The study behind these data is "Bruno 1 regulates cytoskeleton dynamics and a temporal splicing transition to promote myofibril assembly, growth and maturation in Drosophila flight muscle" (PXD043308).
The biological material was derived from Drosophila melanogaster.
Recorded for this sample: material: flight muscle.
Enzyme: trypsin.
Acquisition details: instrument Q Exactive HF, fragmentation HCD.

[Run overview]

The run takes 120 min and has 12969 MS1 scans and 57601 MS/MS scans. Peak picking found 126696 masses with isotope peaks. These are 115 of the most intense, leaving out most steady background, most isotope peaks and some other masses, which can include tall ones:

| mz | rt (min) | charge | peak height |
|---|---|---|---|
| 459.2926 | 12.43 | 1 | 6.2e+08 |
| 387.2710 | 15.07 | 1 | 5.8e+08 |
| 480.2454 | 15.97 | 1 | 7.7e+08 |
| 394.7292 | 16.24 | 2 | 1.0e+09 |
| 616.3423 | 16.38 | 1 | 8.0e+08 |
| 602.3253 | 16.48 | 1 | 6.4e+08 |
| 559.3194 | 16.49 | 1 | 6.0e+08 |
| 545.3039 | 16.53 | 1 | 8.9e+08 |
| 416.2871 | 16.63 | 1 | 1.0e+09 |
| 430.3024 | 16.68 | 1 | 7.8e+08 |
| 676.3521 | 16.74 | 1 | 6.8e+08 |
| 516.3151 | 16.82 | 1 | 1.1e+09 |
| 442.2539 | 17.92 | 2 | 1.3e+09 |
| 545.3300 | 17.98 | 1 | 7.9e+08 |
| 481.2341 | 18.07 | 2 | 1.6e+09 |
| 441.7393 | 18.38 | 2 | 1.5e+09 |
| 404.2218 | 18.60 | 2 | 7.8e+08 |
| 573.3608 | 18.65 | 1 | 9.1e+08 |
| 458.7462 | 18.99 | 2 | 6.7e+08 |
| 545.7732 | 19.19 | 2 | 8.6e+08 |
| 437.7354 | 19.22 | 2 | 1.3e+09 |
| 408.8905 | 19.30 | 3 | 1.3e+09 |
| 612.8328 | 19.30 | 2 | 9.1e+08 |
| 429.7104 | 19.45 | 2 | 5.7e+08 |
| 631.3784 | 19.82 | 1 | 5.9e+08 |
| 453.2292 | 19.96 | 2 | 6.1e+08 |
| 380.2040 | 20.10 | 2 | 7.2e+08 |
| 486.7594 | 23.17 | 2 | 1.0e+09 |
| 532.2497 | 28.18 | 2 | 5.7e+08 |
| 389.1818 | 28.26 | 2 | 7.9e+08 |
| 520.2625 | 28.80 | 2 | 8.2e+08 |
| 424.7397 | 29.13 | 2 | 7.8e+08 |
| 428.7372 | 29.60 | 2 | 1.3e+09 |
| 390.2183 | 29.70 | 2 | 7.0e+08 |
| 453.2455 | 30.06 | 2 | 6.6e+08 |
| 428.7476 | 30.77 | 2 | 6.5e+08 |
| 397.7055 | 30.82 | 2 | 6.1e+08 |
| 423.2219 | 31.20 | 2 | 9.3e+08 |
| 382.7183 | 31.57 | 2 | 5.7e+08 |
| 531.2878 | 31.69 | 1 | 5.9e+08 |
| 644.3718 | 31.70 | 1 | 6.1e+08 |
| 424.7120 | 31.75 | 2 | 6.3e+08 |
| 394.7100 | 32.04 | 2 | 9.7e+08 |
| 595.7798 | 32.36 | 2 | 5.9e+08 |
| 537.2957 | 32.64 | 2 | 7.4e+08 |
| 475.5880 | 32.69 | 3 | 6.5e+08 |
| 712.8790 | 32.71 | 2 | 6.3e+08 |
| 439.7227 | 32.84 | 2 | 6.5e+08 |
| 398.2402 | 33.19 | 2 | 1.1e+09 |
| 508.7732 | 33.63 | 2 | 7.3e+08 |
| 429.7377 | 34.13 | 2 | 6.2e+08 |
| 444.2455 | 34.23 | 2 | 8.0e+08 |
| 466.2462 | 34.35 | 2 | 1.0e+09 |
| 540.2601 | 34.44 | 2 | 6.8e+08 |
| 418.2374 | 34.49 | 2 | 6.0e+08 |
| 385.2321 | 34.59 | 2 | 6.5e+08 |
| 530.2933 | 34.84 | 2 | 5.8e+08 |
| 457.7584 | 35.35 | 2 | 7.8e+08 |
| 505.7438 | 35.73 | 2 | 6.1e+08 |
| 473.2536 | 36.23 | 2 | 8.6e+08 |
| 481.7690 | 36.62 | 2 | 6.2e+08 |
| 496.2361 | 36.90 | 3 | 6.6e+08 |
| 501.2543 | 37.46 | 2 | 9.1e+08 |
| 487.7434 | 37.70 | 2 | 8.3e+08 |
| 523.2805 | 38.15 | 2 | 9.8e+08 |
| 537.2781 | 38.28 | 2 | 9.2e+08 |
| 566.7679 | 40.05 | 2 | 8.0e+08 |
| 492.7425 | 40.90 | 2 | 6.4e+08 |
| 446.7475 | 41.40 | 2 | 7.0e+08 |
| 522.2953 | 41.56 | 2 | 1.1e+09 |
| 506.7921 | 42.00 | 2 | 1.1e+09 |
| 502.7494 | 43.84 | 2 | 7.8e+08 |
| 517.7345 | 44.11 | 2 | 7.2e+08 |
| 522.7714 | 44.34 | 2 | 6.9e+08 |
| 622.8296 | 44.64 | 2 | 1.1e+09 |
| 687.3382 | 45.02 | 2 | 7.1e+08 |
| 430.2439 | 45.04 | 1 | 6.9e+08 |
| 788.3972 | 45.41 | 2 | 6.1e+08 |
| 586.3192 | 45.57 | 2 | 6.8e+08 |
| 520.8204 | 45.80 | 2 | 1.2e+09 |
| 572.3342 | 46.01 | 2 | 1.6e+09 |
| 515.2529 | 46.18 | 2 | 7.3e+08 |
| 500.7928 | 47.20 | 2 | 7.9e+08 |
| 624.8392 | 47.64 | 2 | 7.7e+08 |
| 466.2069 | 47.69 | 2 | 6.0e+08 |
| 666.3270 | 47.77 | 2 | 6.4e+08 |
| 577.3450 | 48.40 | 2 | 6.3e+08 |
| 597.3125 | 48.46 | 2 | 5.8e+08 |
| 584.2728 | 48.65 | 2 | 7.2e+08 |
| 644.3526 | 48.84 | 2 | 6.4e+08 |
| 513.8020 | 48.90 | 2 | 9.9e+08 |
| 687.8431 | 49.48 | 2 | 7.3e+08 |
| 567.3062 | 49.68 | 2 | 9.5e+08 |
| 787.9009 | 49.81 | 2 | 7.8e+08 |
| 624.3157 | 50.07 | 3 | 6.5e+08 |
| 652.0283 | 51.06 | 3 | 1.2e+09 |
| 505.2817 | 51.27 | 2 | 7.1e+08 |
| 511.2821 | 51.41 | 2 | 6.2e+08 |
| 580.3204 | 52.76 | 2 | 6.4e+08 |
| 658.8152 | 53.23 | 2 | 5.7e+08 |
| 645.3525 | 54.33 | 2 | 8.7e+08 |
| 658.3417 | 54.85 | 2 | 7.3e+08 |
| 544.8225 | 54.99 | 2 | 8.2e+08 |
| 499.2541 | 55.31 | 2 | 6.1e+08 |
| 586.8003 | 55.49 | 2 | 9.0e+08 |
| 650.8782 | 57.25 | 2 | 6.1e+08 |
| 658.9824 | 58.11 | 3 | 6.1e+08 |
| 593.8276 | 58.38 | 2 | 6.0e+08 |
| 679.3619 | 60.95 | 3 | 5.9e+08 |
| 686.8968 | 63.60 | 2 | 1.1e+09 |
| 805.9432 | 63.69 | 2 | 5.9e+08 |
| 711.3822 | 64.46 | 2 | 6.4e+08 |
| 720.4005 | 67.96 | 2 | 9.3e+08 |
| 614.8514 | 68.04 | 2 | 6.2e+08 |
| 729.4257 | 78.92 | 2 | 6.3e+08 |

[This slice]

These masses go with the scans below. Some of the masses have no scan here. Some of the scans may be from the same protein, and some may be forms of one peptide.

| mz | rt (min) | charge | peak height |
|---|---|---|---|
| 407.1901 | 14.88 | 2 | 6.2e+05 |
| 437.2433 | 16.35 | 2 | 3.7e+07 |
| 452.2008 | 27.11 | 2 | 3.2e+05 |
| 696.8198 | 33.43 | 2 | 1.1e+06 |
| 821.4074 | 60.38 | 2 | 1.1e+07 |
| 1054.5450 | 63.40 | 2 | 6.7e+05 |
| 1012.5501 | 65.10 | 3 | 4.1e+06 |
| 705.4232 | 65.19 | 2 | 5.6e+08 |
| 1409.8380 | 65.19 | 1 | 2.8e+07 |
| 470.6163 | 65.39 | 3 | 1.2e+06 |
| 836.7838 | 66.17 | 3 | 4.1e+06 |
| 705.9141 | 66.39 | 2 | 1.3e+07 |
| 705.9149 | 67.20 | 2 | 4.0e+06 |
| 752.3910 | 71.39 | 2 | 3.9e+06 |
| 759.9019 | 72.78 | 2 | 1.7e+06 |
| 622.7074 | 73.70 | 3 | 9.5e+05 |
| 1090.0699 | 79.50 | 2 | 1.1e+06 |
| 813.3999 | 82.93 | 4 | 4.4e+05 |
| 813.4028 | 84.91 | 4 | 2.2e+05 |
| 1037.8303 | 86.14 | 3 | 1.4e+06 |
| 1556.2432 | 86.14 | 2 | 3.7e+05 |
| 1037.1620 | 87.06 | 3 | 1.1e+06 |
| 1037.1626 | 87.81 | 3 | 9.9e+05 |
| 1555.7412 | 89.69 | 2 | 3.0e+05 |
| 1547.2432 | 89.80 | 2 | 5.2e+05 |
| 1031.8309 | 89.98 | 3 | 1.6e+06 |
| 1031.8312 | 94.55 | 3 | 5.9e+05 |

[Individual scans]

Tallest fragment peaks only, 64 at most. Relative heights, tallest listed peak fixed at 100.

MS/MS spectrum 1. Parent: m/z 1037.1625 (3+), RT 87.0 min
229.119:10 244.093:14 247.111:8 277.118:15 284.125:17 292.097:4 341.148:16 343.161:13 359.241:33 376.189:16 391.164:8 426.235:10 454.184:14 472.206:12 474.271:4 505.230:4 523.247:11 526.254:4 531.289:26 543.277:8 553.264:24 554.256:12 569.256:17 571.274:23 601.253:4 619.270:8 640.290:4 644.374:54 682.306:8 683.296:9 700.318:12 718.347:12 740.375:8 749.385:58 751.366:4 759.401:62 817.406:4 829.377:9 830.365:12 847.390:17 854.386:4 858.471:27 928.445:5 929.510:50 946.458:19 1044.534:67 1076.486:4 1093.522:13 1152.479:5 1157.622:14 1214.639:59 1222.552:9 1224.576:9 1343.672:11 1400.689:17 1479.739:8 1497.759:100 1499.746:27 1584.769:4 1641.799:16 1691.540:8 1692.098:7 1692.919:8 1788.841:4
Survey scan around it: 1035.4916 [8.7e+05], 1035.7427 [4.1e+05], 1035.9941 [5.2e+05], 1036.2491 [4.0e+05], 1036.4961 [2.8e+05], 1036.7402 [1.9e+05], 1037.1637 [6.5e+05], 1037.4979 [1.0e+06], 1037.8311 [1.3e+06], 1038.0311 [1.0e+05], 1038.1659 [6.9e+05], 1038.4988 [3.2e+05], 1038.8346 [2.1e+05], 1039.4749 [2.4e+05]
Ions assigned:
m/z 1497.759: y15
m/z 1044.534: y10
m/z 759.401: y7
m/z 1214.639: y12
m/z 749.385: y15(2+)
m/z 644.374: y6
m/z 929.510: y9
m/z 359.241: y3
m/z 858.471: y8
m/z 531.289: y5
m/z 553.264: b5-H2O
m/z 571.274: b5
m/z 946.458: b8
m/z 847.390: b7
m/z 1400.689: y14
m/z 569.256: PGEGID internal
m/z 284.125: PGE internal
m/z 376.189: VEF internal
m/z 1641.799: y17
m/z 341.148: PGEG internal
m/z 277.118: EF internal
m/z 244.093: EN internal
m/z 1157.622: y11
m/z 343.161: VEN internal
m/z 1093.522: b9
m/z 700.318: b6
m/z 472.206: b4
m/z 830.365: b7-NH3
m/z 554.256: b5-NH3
m/z 1343.672: y13
m/z 229.119: b2
m/z 1222.552: b10
m/z 683.296: b6-NH3
m/z 829.377: b7-H2O
m/z 543.277: a5
m/z 247.111: VM(ox) internal
m/z 391.164: VM(ox)GS internal
m/z 682.306: b6-H2O
m/z 1479.739: y15-H2O
m/z 740.375: y15-H2O(2+)
m/z 928.445: b8-H2O
m/z 1584.769: y16
m/z 292.097: M(ox)GS internal
m/z 474.271: y4
m/z 1076.486: b9-NH3
m/z 1788.841: y18
Top candidate: EVENVEFVFEVM(ox)GSPGEGIDAVDLGDALR, 0.99

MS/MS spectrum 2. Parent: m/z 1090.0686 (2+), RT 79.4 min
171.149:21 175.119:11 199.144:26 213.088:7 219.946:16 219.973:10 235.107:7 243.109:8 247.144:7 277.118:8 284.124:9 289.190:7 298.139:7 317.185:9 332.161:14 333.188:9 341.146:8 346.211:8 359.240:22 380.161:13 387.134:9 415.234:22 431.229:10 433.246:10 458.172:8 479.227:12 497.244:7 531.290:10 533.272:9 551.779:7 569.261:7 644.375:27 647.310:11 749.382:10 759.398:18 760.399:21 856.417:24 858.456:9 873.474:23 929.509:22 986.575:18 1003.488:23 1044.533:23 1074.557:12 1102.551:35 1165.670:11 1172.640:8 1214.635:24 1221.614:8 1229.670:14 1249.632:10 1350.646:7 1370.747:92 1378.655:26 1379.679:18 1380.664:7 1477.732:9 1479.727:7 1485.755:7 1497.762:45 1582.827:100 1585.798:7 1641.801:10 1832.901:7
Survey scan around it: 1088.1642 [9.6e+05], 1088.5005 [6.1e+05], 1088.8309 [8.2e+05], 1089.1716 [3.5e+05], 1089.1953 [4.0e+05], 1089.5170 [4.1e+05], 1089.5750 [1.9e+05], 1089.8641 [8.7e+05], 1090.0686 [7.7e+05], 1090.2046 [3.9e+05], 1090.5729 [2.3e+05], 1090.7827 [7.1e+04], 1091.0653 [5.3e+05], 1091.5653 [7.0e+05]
Ions assigned:
m/z 1582.827: y14
m/z 1370.747: y12
m/z 199.144: b2
m/z 873.474: y8
m/z 415.234: b4-H2O
m/z 760.399: y7
m/z 171.149: a2
m/z 986.575: y9
m/z 647.310: y6
m/z 175.119: y1
m/z 433.246: b4
m/z 533.272: y5
m/z 333.188: y3
m/z 1172.640: y10
m/z 346.211: b3
m/z 1485.755: y13
m/z 1832.901: y16
Top candidate: VVFSYPDPTWLLLNAEGTR isolated at M+1, 0.99

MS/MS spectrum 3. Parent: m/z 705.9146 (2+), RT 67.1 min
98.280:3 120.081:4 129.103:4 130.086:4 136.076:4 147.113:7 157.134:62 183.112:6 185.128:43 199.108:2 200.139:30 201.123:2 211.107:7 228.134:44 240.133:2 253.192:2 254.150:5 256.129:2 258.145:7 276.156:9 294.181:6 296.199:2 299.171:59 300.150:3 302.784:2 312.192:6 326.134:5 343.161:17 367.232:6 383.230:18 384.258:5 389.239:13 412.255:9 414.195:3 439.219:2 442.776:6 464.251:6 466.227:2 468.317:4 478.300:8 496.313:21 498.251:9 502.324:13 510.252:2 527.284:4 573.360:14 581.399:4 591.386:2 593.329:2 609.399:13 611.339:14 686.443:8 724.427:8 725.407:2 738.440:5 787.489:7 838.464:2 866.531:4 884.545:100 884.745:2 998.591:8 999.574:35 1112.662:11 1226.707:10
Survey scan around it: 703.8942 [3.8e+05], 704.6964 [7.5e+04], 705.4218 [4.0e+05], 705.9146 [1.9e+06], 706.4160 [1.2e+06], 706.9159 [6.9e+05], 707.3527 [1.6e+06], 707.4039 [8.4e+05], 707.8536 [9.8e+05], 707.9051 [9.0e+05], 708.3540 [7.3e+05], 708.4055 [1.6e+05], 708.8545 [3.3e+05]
Ions assigned:
m/z 884.545: y8
m/z 157.134: a2
m/z 299.171: b3
m/z 228.134: LN internal
m/z 185.128: b2
m/z 999.574: y9
m/z 200.139: LN-CO internal
m/z 496.313: PTLAL internal
m/z 383.230: PTLA internal
m/z 343.161: NLN(deam) internal
m/z 573.360: y5
m/z 389.239: y3
m/z 609.399: PTLALI internal
m/z 502.324: y4
m/z 1112.662: y10
m/z 1226.707: y11
m/z 412.255: b4
m/z 276.156: y2
m/z 686.443: y6
m/z 147.113: y1
m/z 258.145: y2-H2O
m/z 787.489: y7
m/z 442.776: y8(2+)
m/z 294.181: PTL-H2O internal
m/z 312.192: PTL internal
m/z 384.258: a4
m/z 129.103: y1-H2O
m/z 527.284: b5
m/z 866.531: y8-H2O
m/z 130.086: y1-NH3
m/z 199.108: PT internal
m/z 838.464: b8
m/z 510.252: b5-NH3
Top candidate: ALNLN(deam)PTLALIEK, 0.99

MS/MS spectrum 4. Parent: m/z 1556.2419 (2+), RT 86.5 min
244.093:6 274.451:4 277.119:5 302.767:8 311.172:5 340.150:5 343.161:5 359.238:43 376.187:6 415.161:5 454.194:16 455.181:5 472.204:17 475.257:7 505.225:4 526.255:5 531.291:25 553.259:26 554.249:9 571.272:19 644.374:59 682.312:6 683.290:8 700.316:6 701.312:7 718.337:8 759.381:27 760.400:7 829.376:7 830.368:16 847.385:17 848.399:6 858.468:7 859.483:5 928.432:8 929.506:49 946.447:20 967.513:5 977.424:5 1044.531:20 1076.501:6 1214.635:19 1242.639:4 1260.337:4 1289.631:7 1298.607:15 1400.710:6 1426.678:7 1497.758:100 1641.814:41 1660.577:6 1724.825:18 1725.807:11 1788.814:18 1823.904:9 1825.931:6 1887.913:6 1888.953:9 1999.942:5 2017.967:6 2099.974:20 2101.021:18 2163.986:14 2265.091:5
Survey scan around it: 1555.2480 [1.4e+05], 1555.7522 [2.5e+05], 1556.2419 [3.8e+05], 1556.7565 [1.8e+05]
Ions assigned:
m/z 1497.758: y15
m/z 644.374: y6
m/z 929.506: y9
m/z 359.238: y3
m/z 1641.814: y17
m/z 553.259: b5-H2O
m/z 531.291: y5
m/z 1044.531: y10
m/z 946.447: b8
m/z 1214.635: y12
m/z 571.272: b5
m/z 847.385: b7
m/z 472.204: b4
m/z 454.194: b4-H2O
m/z 830.368: b7-NH3
m/z 1823.904: y19-CH4SO
m/z 554.249: b5-NH3
m/z 928.432: b8-H2O
m/z 683.290: b6-NH3
m/z 475.257: VEFV internal
m/z 858.468: y8
m/z 829.376: b7-H2O
m/z 376.187: VEF internal
m/z 1887.913: y19
m/z 682.312: b6-H2O
m/z 700.316: b6
m/z 1400.710: y14
m/z 244.093: EN internal
m/z 1076.501: b9-NH3
m/z 340.150: b3-H2O
m/z 343.161: VEN internal
m/z 277.119: EF internal
m/z 1999.942: y20-NH3
m/z 455.181: b4-NH3
Top candidate: EVENVEFVFEVM(ox)GSPGEGIDAVDLGDALR isolated at M+2, 0.99

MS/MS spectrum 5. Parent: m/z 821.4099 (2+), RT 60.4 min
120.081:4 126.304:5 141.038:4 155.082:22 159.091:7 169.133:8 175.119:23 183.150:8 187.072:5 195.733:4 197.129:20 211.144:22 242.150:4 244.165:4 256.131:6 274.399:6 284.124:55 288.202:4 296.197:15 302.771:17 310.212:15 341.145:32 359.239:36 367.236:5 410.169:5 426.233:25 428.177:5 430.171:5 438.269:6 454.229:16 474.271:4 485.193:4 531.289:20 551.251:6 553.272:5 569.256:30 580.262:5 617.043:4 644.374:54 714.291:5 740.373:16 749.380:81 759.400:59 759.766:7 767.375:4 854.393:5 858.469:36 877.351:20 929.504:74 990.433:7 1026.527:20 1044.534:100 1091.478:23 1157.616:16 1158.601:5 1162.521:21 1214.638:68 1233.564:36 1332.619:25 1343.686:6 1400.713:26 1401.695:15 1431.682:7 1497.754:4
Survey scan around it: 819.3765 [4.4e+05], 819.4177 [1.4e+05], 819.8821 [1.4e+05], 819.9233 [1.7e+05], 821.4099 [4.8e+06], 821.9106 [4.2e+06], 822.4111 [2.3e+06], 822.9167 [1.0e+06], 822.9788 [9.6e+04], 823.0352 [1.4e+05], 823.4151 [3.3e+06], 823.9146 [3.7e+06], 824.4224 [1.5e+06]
Relative to scan 1, the neutral mass is about 1467.66 Da lighter. Recurring here: that scan's y9, y10, y11, y12, y13, y14, y15 and y15(2+).
Ions assigned:
m/z 1044.534: y10
m/z 749.380: y15(2+)
m/z 929.504: y9
m/z 1214.638: y12
m/z 759.400: y7
m/z 284.124: PGE internal
m/z 644.374: y6
m/z 858.469: y8
m/z 359.239: y3
m/z 341.145: PGEG internal
m/z 569.256: PGEGID internal
m/z 1400.713: y14
m/z 175.119: y1
m/z 155.082: PG internal
m/z 531.289: y5
m/z 1026.527: y10-H2O
m/z 454.229: PGEGI internal
m/z 1157.616: y11
m/z 740.373: y15-H2O(2+)
m/z 1343.686: y13
m/z 187.072: GE internal
m/z 410.169: b5-H2O
m/z 428.177: b5
m/z 1497.754: y15
m/z 485.193: b6
m/z 288.202: y2
m/z 474.271: y4
Top candidate: GSPGEGIDAVDLGDALR, 0.99

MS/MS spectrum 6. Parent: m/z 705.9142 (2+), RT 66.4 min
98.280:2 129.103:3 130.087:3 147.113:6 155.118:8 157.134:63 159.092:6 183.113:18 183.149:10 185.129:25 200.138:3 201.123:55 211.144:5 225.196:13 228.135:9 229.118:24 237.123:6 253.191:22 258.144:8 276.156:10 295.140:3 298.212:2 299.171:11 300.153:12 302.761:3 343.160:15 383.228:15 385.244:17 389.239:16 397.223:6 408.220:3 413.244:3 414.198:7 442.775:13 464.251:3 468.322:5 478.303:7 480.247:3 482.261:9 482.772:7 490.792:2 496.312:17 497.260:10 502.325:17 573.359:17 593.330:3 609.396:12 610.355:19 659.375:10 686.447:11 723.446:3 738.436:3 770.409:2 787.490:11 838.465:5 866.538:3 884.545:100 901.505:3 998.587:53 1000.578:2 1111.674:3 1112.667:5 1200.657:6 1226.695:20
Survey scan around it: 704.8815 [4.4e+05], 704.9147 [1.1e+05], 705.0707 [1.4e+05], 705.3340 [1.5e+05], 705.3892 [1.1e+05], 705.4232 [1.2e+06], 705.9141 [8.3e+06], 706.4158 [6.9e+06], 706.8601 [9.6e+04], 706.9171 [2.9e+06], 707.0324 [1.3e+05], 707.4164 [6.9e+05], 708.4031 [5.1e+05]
The same precursor as scan 3. A modification may sit on another residue here, which would move the fragments between the two sites. Shared peaks include scan 3's y3, y4, y5, y6, y7, y8, y8(2+) and y11.
Ions assigned:
m/z 884.545: y8
m/z 157.134: a2
m/z 201.123: LN(deam)-CO internal
m/z 998.587: y9
m/z 185.129: b2
m/z 229.118: LN(deam) internal
m/z 1226.695: y11
m/z 502.325: y4
m/z 573.359: y5
m/z 496.312: PTLAL internal
m/z 385.244: y7-H2O(2+)
m/z 389.239: y3
m/z 383.228: PTLA internal
m/z 343.160: N(deam)LN internal
m/z 442.775: y8(2+)
m/z 609.396: PTLALI internal
m/z 300.153: b3
m/z 686.447: y6
m/z 787.490: y7
m/z 276.156: y2
m/z 228.135: LN internal
m/z 258.144: y2-H2O
m/z 147.113: y1
m/z 838.465: b8
m/z 129.103: y1-H2O
m/z 130.087: y1-NH3
m/z 1111.674: y10
m/z 413.244: b4
m/z 866.538: y8-H2O
m/z 200.138: LN-CO internal
m/z 298.212: LAL internal
m/z 490.792: y9-H2O(2+)
Top candidate: ALN(deam)LNPTLALIEK, 0.98

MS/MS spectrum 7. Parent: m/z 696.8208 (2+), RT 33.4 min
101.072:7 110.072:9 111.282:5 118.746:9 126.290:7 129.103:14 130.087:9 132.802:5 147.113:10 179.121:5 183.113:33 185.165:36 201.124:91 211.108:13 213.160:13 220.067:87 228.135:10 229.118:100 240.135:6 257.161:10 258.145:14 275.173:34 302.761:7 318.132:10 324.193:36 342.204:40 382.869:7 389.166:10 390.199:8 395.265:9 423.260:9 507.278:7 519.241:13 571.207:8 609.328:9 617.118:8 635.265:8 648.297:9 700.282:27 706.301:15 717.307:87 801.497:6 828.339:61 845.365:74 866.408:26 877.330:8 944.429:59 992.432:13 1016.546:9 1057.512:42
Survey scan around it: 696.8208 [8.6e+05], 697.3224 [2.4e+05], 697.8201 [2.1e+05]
Ions assigned: -
Top candidate: unassigned

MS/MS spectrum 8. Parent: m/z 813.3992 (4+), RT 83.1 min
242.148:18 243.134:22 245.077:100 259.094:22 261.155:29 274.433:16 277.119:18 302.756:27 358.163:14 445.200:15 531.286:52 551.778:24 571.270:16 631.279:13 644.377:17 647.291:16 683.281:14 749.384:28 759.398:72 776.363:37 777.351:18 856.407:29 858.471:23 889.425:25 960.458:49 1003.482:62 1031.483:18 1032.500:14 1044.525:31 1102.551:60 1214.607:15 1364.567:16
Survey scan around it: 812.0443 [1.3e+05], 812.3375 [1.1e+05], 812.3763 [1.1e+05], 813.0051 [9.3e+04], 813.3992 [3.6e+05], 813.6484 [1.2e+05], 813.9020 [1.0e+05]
Ions assigned:
m/z 759.398: y7
m/z 1003.482: b8
m/z 1102.551: b9
m/z 531.286: y5
m/z 1044.525: y10
m/z 856.407: b7
m/z 749.384: y15(2+)
m/z 551.778: b9(2+)
m/z 858.471: y8
m/z 277.119: EF internal
m/z 644.377: y6
m/z 358.163: EVE internal
Top candidate: REVENVEFVFEVMGSPGEGIDAVDLGDALR isolated at M+1, 0.90

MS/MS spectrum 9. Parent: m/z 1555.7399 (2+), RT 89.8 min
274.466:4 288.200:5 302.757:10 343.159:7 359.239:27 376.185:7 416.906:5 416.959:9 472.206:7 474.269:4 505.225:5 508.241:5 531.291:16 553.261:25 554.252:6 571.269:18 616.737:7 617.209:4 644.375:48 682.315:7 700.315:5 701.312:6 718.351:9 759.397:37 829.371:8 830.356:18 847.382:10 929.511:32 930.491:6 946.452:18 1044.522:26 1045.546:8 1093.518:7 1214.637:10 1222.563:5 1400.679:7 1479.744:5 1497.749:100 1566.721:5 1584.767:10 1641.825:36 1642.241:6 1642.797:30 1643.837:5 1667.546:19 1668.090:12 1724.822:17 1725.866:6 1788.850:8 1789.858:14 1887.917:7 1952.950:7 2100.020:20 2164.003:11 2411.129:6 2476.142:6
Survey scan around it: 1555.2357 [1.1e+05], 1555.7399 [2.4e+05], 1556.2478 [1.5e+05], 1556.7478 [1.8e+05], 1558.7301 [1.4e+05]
Ions assigned:
m/z 1497.749: y15
m/z 644.375: y6
m/z 759.397: y7
m/z 1641.825: y17
m/z 929.511: y9
m/z 359.239: y3
m/z 1044.522: y10
m/z 553.261: b5-H2O
m/z 2100.020: y21-CH4SO
m/z 571.269: b5
m/z 946.452: b8
m/z 830.356: b7-NH3
m/z 531.291: y5
m/z 1789.858: y18+i
m/z 2164.003: y21
m/z 1214.637: y12
m/z 1584.767: y16
m/z 847.382: b7
m/z 829.371: b7-H2O
m/z 1788.850: y18
m/z 1093.518: b9
m/z 376.185: VEF internal
m/z 343.159: VEN internal
m/z 1952.950: y20-CH4SO
m/z 1400.679: y14
m/z 1887.917: y19
m/z 472.206: b4
m/z 682.315: b6-H2O
m/z 554.252: b5-NH3
m/z 700.315: b6
m/z 288.200: y2
m/z 1479.744: y15-H2O
m/z 1222.563: b10
m/z 474.269: y4
Top candidate: EVENVEFVFEVM(ox)GSPGEGIDAVDLGDALR isolated at M+1, 0.99

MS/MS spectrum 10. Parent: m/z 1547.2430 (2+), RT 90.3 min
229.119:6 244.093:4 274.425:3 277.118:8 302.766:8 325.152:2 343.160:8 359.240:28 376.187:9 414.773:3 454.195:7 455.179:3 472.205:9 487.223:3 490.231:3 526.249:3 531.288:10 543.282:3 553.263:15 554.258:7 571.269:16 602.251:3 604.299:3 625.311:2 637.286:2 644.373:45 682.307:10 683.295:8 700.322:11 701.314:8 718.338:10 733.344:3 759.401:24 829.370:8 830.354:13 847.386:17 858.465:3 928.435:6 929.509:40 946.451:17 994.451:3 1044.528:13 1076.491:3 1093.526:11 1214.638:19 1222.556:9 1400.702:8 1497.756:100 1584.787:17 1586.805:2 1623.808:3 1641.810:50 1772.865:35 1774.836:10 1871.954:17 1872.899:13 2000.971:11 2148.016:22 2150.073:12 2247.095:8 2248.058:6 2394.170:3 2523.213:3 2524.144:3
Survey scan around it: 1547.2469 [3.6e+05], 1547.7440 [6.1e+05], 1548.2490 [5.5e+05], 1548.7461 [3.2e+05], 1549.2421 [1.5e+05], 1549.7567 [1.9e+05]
Relative to scan 1, this peptide measures about 15.99 Da lighter. The peaks in common include scan 1's y8, y9, y10, y12, y14, y15, y16 and y17. Shifted by that mass: scan 1's y18 to 1772.865.
Ions assigned:
m/z 1497.756: y15
m/z 1641.810: y17
m/z 644.373: y6
m/z 929.509: y9
m/z 1772.865: y18
m/z 359.240: y3
m/z 759.401: y7
m/z 2148.016: y21
m/z 1214.638: y12
m/z 1584.787: y16
m/z 847.386: b7
m/z 946.451: b8
m/z 571.269: b5
m/z 553.263: b5-H2O
m/z 1044.528: y10
m/z 830.354: b7-NH3
m/z 1093.526: b9
m/z 700.322: b6
m/z 2000.971: y20
m/z 531.288: y5
m/z 682.307: b6-H2O
m/z 472.205: b4
m/z 376.187: VEF internal
m/z 1222.556: b10
m/z 343.160: VEN internal
m/z 277.118: EF internal
m/z 829.370: b7-H2O
m/z 683.295: b6-NH3
m/z 2247.095: y22
m/z 1400.702: y14
m/z 454.195: b4-H2O
m/z 928.435: b8-H2O
m/z 229.119: b2
m/z 244.093: EN internal
m/z 1076.491: b9-NH3
m/z 858.465: y8
m/z 543.282: a5
m/z 490.231: NVEF internal
m/z 1623.808: y17-H2O
m/z 2394.170: y23
m/z 2523.213: y24
m/z 455.179: b4-NH3
m/z 325.152: VEN-H2O internal
Top candidate: EVENVEFVFEVMGSPGEGIDAVDLGDALR, 0.90; EVNEVEFVFEVMGSPGEGIDAVDLGDALR, 0.10
The order of two neighbouring residues is in doubt.

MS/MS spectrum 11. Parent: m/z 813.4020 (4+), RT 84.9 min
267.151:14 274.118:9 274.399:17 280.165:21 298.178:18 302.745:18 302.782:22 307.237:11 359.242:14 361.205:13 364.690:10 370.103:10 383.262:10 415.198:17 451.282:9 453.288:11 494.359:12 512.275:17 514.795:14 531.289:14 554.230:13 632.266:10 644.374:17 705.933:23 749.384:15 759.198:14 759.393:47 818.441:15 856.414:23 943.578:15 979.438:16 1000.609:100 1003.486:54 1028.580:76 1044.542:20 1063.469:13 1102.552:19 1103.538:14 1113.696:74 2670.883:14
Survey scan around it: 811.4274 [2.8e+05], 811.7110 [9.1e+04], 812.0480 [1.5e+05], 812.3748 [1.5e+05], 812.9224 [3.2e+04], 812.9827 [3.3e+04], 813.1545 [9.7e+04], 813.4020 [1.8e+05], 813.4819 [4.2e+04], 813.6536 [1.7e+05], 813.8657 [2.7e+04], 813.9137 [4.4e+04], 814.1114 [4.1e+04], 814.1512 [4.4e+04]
Ions assigned:
m/z 1003.486: b8
m/z 759.393: y7
m/z 856.414: b7
m/z 1044.542: y10
m/z 1102.552: b9
m/z 644.374: y6
m/z 749.384: y15(2+)
m/z 359.242: y3
m/z 1103.538: b20(2+)
m/z 531.289: y5
Top candidate: REVENVEFVFEVMGSPGEGIDAVDLGDALR isolated at M+1, 0.90

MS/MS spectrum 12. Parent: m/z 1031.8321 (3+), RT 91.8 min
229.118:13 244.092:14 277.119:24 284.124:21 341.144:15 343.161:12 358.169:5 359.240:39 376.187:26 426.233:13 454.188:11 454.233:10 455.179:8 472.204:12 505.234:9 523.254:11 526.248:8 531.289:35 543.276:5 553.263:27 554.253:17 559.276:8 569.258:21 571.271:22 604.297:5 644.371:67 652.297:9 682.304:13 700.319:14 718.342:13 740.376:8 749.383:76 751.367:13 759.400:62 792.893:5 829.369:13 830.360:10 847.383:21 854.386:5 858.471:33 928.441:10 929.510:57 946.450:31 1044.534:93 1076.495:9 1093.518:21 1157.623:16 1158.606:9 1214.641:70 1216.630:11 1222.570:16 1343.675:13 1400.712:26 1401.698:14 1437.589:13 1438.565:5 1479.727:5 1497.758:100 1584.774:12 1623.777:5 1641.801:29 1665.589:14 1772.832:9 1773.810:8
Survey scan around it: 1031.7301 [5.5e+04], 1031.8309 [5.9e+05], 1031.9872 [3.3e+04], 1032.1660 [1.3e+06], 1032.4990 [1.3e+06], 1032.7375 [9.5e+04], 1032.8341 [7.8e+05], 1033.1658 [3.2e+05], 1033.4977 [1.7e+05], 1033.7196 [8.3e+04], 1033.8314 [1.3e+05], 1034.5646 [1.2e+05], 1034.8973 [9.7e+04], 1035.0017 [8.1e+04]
Same neutral mass as scan 10, in a different charge state. Shared peaks include that scan's y9, y10, y12, y14, y15, y16, y17 and y18.
Ions assigned:
m/z 1497.758: y15
m/z 1044.534: y10
m/z 749.383: y15(2+)
m/z 1214.641: y12
m/z 644.371: y6
m/z 759.400: y7
m/z 929.510: y9
m/z 359.240: y3
m/z 531.289: y5
m/z 858.471: y8
m/z 946.450: b8
m/z 1641.801: y17
m/z 553.263: b5-H2O
m/z 1400.712: y14
m/z 376.187: VEF internal
m/z 277.119: EF internal
m/z 571.271: b5
m/z 284.124: PGE internal
m/z 569.258: PGEGID internal
m/z 847.383: b7
m/z 1093.518: b9
m/z 554.253: b5-NH3
m/z 1157.623: y11
m/z 1222.570: b10
m/z 341.144: PGEG internal
m/z 700.319: b6
m/z 244.092: EN internal
m/z 682.304: b6-H2O
m/z 229.118: b2
m/z 829.369: b7-H2O
m/z 1343.675: y13
m/z 472.204: b4
m/z 343.161: VEN internal
m/z 1584.774: y16
m/z 523.254: EFVF internal
m/z 454.188: b4-H2O
m/z 830.360: b7-NH3
m/z 928.441: b8-H2O
m/z 454.233: PGEGI internal
m/z 1772.832: y18
m/z 1076.495: b9-NH3
m/z 740.376: y15-H2O(2+)
m/z 455.179: b4-NH3
m/z 543.276: a5
m/z 792.893: y16(2+)
m/z 1623.777: y17-H2O
m/z 1479.727: y15-H2O
Top candidate: EVENVEFVFEVMGSPGEGIDAVDLGDALR, 0.99

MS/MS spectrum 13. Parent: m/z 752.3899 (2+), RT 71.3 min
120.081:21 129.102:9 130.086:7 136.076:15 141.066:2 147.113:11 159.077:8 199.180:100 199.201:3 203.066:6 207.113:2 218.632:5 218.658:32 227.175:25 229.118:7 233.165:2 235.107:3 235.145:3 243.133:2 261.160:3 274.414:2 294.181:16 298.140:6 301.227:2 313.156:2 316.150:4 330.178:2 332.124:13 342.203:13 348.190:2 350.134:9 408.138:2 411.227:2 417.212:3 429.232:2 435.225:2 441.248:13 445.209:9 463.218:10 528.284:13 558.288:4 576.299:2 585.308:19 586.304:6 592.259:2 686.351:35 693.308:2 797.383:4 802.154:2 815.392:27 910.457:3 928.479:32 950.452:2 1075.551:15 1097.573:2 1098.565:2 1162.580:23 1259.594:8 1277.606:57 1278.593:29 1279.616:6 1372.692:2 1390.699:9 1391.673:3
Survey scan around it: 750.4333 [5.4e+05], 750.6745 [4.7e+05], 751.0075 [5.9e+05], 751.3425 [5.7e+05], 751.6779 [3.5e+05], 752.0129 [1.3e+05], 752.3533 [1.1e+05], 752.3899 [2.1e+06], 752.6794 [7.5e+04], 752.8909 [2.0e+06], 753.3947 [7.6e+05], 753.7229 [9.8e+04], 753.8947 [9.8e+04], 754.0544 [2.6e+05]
Ions assigned:
m/z 199.180: a2
m/z 1277.606: y11
m/z 686.351: y6
m/z 928.479: y8
m/z 815.392: y7
m/z 227.175: b2
m/z 1162.580: y10
m/z 120.081: imm F
m/z 585.308: y5
m/z 294.181: y2
m/z 1075.551: y9
m/z 332.124: DSF-H2O internal
m/z 528.284: y4
m/z 441.248: y3
m/z 342.203: b3
m/z 147.113: y1
m/z 463.218: IDSF internal
m/z 129.102: y1-H2O
m/z 350.134: DSF internal
m/z 1390.699: y12
m/z 1259.594: y11-H2O
m/z 159.077: TG internal
m/z 130.086: y1-NH3
m/z 229.118: ID internal
m/z 298.140: IDS-H2O internal
m/z 203.066: DS internal
m/z 797.383: y7-H2O
m/z 558.288: b5-H2O
m/z 316.150: IDS internal
m/z 235.107: SF internal
m/z 910.457: y8-H2O
m/z 261.160: FL internal
m/z 576.299: b5
m/z 348.190: SFL internal
m/z 233.165: FL-CO internal
m/z 1372.692: y12-H2O
m/z 141.066: TG-H2O internal
m/z 429.232: b4
m/z 243.133: LE internal
m/z 207.113: SF-CO internal
m/z 411.227: b4-H2O
Top candidate: IIDSFLETGSFFK, 0.99

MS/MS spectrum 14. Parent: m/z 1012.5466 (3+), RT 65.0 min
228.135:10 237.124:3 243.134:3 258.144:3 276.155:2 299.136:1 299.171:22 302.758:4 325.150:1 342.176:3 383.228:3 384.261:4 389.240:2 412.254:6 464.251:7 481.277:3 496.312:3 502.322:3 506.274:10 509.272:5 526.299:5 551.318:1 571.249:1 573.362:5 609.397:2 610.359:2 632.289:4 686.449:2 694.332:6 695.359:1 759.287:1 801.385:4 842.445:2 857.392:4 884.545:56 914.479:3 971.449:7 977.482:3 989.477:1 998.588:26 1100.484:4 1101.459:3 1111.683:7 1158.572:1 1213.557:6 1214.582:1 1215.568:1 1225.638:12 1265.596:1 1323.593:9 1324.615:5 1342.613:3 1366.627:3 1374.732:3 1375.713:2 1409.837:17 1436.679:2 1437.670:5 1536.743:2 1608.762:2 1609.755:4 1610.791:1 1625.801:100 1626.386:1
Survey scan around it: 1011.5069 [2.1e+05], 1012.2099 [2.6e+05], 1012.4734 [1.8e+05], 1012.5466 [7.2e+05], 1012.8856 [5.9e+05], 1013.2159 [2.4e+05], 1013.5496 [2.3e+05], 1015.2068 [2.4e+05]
Ions assigned:
m/z 884.545: y8
m/z 998.588: y9
m/z 299.171: ALN internal
m/z 1409.837: y13
m/z 1111.683: y10
m/z 412.254: ALNL internal
m/z 573.362: y5
m/z 496.312: PTLAL internal
m/z 502.322: y4
m/z 342.176: NLN internal
m/z 258.144: y2-H2O
m/z 383.228: PTLA internal
m/z 276.155: y2
m/z 686.449: y6
m/z 609.397: PTLALI internal
m/z 389.240: y3
m/z 299.136: b4
Top candidate: GSPGEGIDAVDLGDALRALNLNPTLALIEK isolated at M+3, 0.60; GSPGEGIDAVDLGDALRALN(deam)LNPTLALIEK isolated at M+2, 0.30
The extra dalton could be deamidation or an isotope peak.

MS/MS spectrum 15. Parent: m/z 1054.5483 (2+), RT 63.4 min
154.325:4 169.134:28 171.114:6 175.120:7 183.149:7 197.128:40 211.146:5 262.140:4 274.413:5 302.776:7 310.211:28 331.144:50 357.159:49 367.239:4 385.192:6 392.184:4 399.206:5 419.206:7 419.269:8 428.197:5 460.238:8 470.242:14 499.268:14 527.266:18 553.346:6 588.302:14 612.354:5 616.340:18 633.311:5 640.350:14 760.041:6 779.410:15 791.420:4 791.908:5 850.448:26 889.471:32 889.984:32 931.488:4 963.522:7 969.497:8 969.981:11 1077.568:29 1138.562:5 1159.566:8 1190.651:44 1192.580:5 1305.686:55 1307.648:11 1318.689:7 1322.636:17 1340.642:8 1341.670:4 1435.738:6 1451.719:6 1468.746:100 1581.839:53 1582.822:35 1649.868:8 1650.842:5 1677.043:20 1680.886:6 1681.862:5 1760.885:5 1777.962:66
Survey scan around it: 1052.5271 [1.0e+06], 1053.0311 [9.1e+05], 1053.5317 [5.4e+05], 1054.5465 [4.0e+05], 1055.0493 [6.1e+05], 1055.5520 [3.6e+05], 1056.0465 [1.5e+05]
Ions assigned:
m/z 1468.746: y12
m/z 1777.962: y15
m/z 1305.686: y11
m/z 1581.839: y13
m/z 331.144: b3
m/z 357.159: C(cam)PV internal
m/z 1190.651: y10
m/z 197.128: PV internal
m/z 889.471: y15(2+)
m/z 1077.568: y9
m/z 169.134: PV-CO internal
m/z 310.211: PVI internal
m/z 850.448: y7
m/z 616.340: y5
m/z 527.266: b5
m/z 779.410: y6
m/z 640.350: b6
m/z 499.268: a5
m/z 588.302: PVIYD internal
m/z 470.242: LC(cam)PV internal
m/z 460.238: y4
m/z 969.497: y16(2+)
m/z 963.522: y8
m/z 1680.886: y14
m/z 171.114: b2
m/z 1451.719: y12-NH3
m/z 428.197: b4
m/z 612.354: a6
m/z 791.420: y13(2+)
m/z 262.140: y2
m/z 392.184: IYD internal
Top candidate: GLC(cam)PVIYDINLAYRPTDK, 0.99

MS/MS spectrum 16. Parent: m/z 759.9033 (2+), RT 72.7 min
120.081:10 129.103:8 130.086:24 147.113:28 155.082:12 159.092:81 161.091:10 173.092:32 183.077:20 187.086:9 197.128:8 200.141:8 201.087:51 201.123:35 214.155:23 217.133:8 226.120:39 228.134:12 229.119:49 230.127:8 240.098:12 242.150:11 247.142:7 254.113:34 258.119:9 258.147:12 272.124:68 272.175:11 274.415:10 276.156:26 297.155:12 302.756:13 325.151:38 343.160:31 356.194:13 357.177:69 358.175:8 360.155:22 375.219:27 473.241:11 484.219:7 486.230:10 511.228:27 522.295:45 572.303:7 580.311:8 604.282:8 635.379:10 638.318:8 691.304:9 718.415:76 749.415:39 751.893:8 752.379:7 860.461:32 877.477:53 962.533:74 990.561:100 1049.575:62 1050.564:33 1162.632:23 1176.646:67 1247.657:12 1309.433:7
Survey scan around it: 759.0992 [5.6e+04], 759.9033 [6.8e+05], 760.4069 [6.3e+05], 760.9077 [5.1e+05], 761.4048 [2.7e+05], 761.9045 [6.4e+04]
Ions assigned:
m/z 990.561: y8
m/z 159.092: imm W
m/z 272.124: b3
m/z 1176.646: y9
m/z 877.477: y7
m/z 201.087: b2
m/z 229.119: VE internal
m/z 522.295: y4
m/z 749.415: y6
m/z 325.151: b4-H2O
m/z 201.123: VE-CO internal
m/z 254.113: b3-H2O
m/z 860.461: y7-NH3
m/z 173.092: a2
m/z 343.160: b4
m/z 147.113: y1
m/z 375.219: y3
m/z 511.228: b5-H2O
m/z 276.156: y2
m/z 130.086: y1-NH3
m/z 214.155: LQ-CO internal
m/z 183.077: b2-H2O
m/z 356.194: LQN internal
m/z 228.134: NL internal
m/z 1247.657: y10
m/z 258.147: y2-H2O
m/z 242.150: LQ internal
m/z 120.081: imm F
m/z 635.379: y5
m/z 129.103: y1-H2O
m/z 200.141: NL-CO internal
m/z 580.311: y9-NH3(2+)
m/z 752.379: b7-H2O
m/z 247.142: FV internal
Top candidate: EAAAWLQNLFVEK, 0.99

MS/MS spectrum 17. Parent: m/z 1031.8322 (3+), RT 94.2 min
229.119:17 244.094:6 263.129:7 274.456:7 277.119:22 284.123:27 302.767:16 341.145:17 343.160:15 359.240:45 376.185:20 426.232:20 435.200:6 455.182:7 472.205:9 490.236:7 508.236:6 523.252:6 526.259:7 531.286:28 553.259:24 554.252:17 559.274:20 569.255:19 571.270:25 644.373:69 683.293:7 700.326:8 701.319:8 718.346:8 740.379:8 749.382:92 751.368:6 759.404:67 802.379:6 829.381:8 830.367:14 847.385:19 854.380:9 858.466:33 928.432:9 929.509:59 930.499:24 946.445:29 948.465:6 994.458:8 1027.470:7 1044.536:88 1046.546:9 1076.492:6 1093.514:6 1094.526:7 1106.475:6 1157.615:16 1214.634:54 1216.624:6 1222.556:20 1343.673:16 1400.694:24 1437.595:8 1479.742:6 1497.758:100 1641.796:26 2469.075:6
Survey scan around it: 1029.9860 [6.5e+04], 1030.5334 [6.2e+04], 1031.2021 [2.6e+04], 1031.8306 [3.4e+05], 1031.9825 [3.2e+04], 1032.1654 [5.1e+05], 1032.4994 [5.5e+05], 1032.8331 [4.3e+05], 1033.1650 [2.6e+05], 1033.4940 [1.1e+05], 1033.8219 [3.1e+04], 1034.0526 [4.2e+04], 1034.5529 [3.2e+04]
The same precursor as scan 12, but 2 min later. Shared peaks include that scan's y10, y11, y12, y13, y14, y15, y15(2+) and y17.
Ions assigned:
m/z 1497.758: y15
m/z 749.382: y15(2+)
m/z 1044.536: y10
m/z 644.373: y6
m/z 759.404: y7
m/z 929.509: y9
m/z 1214.634: y12
m/z 359.240: y3
m/z 858.466: y8
m/z 946.445: b8
m/z 531.286: y5
m/z 284.123: PGE internal
m/z 1641.796: y17
m/z 571.270: b5
m/z 1400.694: y14
m/z 553.259: b5-H2O
m/z 277.119: EF internal
m/z 376.185: VEF internal
m/z 1222.556: b10
m/z 847.385: b7
m/z 569.255: PGEGID internal
m/z 554.252: b5-NH3
m/z 341.145: PGEG internal
m/z 229.119: b2
m/z 1157.615: y11
m/z 1343.673: y13
m/z 343.160: VEN internal
m/z 830.367: b7-NH3
m/z 472.205: b4
m/z 928.432: b8-H2O
m/z 700.326: b6
m/z 740.379: y15-H2O(2+)
m/z 829.381: b7-H2O
m/z 455.182: b4-NH3
m/z 1094.526: b9+i
m/z 683.293: b6-NH3
m/z 523.252: EFVF internal
m/z 1093.514: b9
m/z 1076.492: b9-NH3
m/z 244.094: EN internal
m/z 1479.742: y15-H2O
Top candidate: EVENVEFVFEVMGSPGEGIDAVDLGDALR, 0.99

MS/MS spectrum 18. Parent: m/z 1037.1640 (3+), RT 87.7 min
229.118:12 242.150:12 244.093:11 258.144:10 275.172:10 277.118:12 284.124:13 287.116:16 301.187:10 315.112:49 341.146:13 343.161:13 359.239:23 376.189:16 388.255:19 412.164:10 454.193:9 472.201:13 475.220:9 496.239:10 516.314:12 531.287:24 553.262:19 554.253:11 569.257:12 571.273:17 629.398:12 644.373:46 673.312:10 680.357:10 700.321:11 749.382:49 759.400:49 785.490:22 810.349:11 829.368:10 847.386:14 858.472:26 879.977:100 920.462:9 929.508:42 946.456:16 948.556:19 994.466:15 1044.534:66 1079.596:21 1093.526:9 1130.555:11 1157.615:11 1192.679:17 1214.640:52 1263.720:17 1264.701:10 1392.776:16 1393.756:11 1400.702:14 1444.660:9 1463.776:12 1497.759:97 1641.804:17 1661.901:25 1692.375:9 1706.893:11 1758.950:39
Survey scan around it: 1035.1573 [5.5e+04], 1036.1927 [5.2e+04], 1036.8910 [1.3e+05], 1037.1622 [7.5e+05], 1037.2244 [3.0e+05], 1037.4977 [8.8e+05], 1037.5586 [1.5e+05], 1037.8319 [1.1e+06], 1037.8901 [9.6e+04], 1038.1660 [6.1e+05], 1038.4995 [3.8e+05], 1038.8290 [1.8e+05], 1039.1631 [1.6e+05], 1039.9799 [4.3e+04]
Same precursor as scan 1. Shared peaks include scan 1's y9, y10, y11, y12, y14, y15, y15(2+) and y17.
Ions assigned:
m/z 1497.759: y15
m/z 1044.534: y10
m/z 1214.640: y12
m/z 749.382: y15(2+)
m/z 759.400: y7
m/z 644.373: y6
m/z 929.508: y9
m/z 858.472: y8
m/z 531.287: y5
m/z 359.239: y3
m/z 553.262: b5-H2O
m/z 571.273: b5
m/z 1641.804: y17
m/z 376.189: VEF internal
m/z 946.456: b8
m/z 847.386: b7
m/z 1400.702: y14
m/z 472.201: b4
m/z 341.146: PGEG internal
m/z 284.124: PGE internal
m/z 343.161: VEN internal
m/z 569.257: PGEGID internal
m/z 229.118: b2
m/z 277.118: EF internal
m/z 244.093: EN internal
m/z 554.253: b5-NH3
m/z 700.321: b6
m/z 1157.615: y11
m/z 829.368: b7-H2O
m/z 1093.526: b9
m/z 454.193: b4-H2O
Top candidate: EVENVEFVFEVM(ox)GSPGEGIDAVDLGDALR, 0.99

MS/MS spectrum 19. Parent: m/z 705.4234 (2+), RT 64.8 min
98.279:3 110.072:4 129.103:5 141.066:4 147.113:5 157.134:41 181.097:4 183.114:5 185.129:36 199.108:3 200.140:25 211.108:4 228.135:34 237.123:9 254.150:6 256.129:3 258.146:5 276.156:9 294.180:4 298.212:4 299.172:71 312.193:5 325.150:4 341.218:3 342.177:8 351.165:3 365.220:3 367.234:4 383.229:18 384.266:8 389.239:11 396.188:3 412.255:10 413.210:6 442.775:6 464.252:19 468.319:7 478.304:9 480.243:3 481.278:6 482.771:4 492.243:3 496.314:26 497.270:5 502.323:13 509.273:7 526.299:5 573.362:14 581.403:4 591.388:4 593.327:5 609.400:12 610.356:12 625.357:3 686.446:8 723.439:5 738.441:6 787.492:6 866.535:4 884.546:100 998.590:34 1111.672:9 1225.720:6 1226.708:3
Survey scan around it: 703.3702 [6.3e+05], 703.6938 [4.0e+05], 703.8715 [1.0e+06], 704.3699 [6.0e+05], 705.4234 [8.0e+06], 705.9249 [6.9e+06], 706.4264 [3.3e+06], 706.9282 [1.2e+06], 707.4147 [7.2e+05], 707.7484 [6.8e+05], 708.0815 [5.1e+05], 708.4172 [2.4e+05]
Against scan 6, this peptide measures about 0.98 Da lighter. The peaks in common include scan 6's y4, y5, y6, y7, y8, y8(2+), y9 and y10. Shifted by that mass: that scan's b3 to 299.172, b4 to 412.255, y11 to 1225.720.
Ions assigned:
m/z 884.546: y8
m/z 299.172: b3
m/z 157.134: a2
m/z 185.129: b2
m/z 998.590: y9
m/z 228.135: LN internal
m/z 496.314: PTLAL internal
m/z 200.140: LN-CO internal
m/z 383.229: PTLA internal
m/z 573.362: y5
m/z 502.323: y4
m/z 609.400: PTLALI internal
m/z 389.239: y3
m/z 412.255: b4
m/z 1111.672: y10
m/z 276.156: y2
m/z 342.177: NLN internal
m/z 686.446: y6
m/z 509.273: b5-NH3
m/z 787.492: y7
m/z 1225.720: y11
m/z 442.775: y8(2+)
m/z 129.103: y1-H2O
m/z 147.113: y1
m/z 312.193: PTL internal
m/z 258.146: y2-H2O
m/z 526.299: b5
m/z 866.535: y8-H2O
m/z 294.180: PTL-H2O internal
m/z 298.212: LAL internal
m/z 181.097: PT-H2O internal
m/z 341.218: LNL internal
m/z 199.108: PT internal
Top candidate: ALNLNPTLALIEK, 0.99

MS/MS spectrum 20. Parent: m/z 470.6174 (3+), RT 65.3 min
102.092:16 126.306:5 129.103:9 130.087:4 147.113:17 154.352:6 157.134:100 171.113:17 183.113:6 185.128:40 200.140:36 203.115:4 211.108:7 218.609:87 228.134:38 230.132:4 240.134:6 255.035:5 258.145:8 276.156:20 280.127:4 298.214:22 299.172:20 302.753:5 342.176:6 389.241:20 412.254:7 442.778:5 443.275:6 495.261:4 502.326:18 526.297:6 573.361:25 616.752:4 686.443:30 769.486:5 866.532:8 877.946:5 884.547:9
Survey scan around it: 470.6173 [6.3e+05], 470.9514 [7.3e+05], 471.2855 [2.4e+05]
The same neutral mass as scan 19, at another charge and at about the same time. Shared peaks include scan 19's y1, y2, y3, y4, y5, y6, y8 and y8(2+).
Ions assigned:
m/z 157.134: a2
m/z 185.128: b2
m/z 228.134: LN internal
m/z 200.140: LN-CO internal
m/z 686.443: y6
m/z 573.361: y5
m/z 298.214: LAL internal
m/z 389.241: y3
m/z 276.156: y2
m/z 299.172: b3
m/z 502.326: y4
m/z 147.113: y1
m/z 129.103: y1-H2O
m/z 884.547: y8
m/z 258.145: y2-H2O
m/z 866.532: y8-H2O
m/z 412.254: b4
m/z 342.176: NLN internal
m/z 443.275: y8(2+)+i
m/z 526.297: b5
m/z 442.778: y8(2+)
m/z 769.486: y7-H2O
m/z 130.087: y1-NH3
Top candidate: ALNLNPTLALIEK, 0.99

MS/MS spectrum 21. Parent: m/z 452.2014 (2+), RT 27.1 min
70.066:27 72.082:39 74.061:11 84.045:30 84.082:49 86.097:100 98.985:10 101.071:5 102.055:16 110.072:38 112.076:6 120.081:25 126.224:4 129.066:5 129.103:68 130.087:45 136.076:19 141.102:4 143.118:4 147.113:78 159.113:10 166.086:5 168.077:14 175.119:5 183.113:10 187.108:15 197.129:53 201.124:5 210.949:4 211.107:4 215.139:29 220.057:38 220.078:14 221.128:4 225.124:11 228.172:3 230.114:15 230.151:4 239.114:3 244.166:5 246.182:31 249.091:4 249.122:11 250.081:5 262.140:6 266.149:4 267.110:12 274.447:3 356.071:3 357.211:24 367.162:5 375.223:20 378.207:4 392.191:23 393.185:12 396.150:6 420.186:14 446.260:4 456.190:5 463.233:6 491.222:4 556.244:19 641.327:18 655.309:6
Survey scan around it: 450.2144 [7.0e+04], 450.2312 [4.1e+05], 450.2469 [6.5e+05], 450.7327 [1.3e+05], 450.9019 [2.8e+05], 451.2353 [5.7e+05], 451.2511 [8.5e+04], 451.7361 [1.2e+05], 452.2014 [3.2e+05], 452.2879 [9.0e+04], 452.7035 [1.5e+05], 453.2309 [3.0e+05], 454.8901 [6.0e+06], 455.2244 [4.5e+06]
Ions assigned:
m/z 147.113: y1
m/z 129.103: y1-H2O
m/z 84.082: imm K-NH3
m/z 130.087: y1-NH3
m/z 72.082: imm V
m/z 556.244: y4
m/z 136.076: imm Y
m/z 393.185: y3
m/z 74.061: imm T
m/z 262.140: y2
m/z 655.309: y5
m/z 249.091: b2
Top candidate: M(ox)TVYMDK, 0.99

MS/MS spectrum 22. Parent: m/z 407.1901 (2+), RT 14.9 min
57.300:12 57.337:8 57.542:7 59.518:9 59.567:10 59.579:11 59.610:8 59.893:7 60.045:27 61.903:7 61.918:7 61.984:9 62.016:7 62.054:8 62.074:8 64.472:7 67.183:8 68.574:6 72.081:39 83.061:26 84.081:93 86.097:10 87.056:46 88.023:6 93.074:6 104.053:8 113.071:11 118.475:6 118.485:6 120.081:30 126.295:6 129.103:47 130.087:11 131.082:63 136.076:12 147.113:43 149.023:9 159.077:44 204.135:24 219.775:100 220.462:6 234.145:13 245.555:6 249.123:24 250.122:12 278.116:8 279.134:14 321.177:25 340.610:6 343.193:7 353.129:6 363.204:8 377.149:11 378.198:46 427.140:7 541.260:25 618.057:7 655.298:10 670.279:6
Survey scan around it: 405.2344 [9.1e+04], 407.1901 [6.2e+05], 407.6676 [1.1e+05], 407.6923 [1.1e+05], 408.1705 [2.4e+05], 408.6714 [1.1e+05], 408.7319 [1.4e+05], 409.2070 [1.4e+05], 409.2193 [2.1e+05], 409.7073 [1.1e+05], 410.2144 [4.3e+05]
Ions assigned:
m/z 84.081: imm K-NH3
m/z 131.082: a2
m/z 129.103: y1-H2O
m/z 378.198: y4
m/z 87.056: imm N
m/z 159.077: b2
m/z 147.113: y1
m/z 60.045: imm S
m/z 321.177: y3
m/z 541.260: y5
m/z 234.145: y2
m/z 136.076: imm Y
m/z 130.087: y1-NH3
m/z 655.298: y6
Top candidate: ASNYGSSK, 0.99

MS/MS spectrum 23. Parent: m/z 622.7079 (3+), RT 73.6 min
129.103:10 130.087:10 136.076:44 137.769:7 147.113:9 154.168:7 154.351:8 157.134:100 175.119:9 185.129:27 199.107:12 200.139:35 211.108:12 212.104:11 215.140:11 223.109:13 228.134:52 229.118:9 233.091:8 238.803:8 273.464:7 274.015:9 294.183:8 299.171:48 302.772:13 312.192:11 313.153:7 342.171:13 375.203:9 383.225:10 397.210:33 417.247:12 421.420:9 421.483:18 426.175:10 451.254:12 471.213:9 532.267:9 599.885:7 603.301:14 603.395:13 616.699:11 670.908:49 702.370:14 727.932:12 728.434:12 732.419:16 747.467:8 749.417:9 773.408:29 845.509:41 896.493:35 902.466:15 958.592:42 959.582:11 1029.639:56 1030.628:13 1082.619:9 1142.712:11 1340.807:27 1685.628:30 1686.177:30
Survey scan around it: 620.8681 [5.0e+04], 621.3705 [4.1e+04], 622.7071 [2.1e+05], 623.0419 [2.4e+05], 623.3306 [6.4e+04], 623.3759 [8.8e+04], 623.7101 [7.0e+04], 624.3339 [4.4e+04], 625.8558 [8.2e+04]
Relative to scan 19, this peptide measures about 456.27 Da heavier. Recurring here: scan 19's b2, b3 and y1. Moved by the same mass: scan 19's y2 to 732.419 (y7 here), y3 to 845.509 (y8 here), y4 to 958.592 (y9 here), y5 to 1029.639 (y10 here), y6 to 1142.712 (y11 here).
Ions assigned:
m/z 157.134: a2
m/z 1029.639: y10
m/z 228.134: LGG internal
m/z 670.908: y13(2+)
m/z 299.171: b3
m/z 958.592: y9
m/z 845.509: y8
m/z 1340.807: y13
m/z 185.129: b2
m/z 732.419: y7
m/z 728.434: y14(2+)+i
m/z 727.932: y14(2+)
m/z 1142.712: y11
m/z 616.699: precursor-H2O(3+)
m/z 312.192: PTL internal
m/z 129.103: y1-H2O
m/z 130.087: y1-NH3
m/z 147.113: y1
m/z 294.183: PTL-H2O internal
Top candidate: ALNLNPTLALIEKLGGTK, 0.99

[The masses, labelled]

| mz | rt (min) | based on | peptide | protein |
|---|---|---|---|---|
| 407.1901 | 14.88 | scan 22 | ASNYGSSK | Agpat3 |
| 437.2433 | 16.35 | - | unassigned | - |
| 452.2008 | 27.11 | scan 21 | M(ox)TVYMDK | Agpat3 |
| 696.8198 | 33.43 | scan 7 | unassigned | - |
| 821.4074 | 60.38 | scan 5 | GSPGEGIDAVDLGDALR | Mlc1 |
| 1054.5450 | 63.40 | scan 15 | GLC(cam)PVIYDINLAYRPTDK | Agpat3 |
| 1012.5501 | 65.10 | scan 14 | GSPGEGIDAVDLGDALRALNLNPTLALIEK isolated at M+3 (uncertain) | Mlc1 |
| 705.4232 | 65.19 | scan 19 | ALNLNPTLALIEK | Mlc1 |
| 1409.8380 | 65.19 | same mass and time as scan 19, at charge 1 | ALNLNPTLALIEK | Mlc1 |
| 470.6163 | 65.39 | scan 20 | ALNLNPTLALIEK | Mlc1 |
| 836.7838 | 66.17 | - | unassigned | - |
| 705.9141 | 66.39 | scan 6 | ALN(deam)LNPTLALIEK | Mlc1 |
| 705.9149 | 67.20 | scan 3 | ALNLN(deam)PTLALIEK | Mlc1 |
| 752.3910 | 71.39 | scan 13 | IIDSFLETGSFFK | Agpat3 |
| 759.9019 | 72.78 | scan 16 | EAAAWLQNLFVEK | Agpat3 |
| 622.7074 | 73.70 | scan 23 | ALNLNPTLALIEKLGGTK | Mlc1 |
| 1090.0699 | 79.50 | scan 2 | VVFSYPDPTWLLLNAEGTR isolated at M+1 | Agpat3 |
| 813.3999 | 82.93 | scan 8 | REVENVEFVFEVMGSPGEGIDAVDLGDALR isolated at M+1 | Mlc1 |
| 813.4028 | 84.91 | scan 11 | REVENVEFVFEVMGSPGEGIDAVDLGDALR isolated at M+1 | Mlc1 |
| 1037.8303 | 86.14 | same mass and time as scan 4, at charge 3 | EVENVEFVFEVM(ox)GSPGEGIDAVDLGDALR isolated at M+2 | Mlc1 |
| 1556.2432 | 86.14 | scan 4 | EVENVEFVFEVM(ox)GSPGEGIDAVDLGDALR isolated at M+2 | Mlc1 |
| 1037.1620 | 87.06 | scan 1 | EVENVEFVFEVM(ox)GSPGEGIDAVDLGDALR | Mlc1 |
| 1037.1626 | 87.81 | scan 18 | EVENVEFVFEVM(ox)GSPGEGIDAVDLGDALR | Mlc1 |
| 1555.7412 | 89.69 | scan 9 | EVENVEFVFEVM(ox)GSPGEGIDAVDLGDALR isolated at M+1 | Mlc1 |
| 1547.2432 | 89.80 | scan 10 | EVENVEFVFEVMGSPGEGIDAVDLGDALR | Mlc1 |
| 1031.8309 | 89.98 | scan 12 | EVENVEFVFEVMGSPGEGIDAVDLGDALR | Mlc1 |
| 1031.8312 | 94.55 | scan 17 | EVENVEFVFEVMGSPGEGIDAVDLGDALR | Mlc1 |

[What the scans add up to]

- Scans 1, 3, 4, 5, 6, 8, 9, 10, 11, 12, 14, 17, 18, 19, 20 and 23: 6 peptides of Myosin light chain alkali (Mlc1, P06742). These scans cover residues 7-54 of its 155 residues.
- Scans 2, 13, 15, 16, 21 and 22: 6 peptides of 1-Acylglycerol-3-phosphate O-acyltransferase 3, isoform E (Agpat3, D5AEK7). These scans cover residues 85-91, 174-192, 233-250, 284-296, 299-311 and 386-393 of its 397 residues.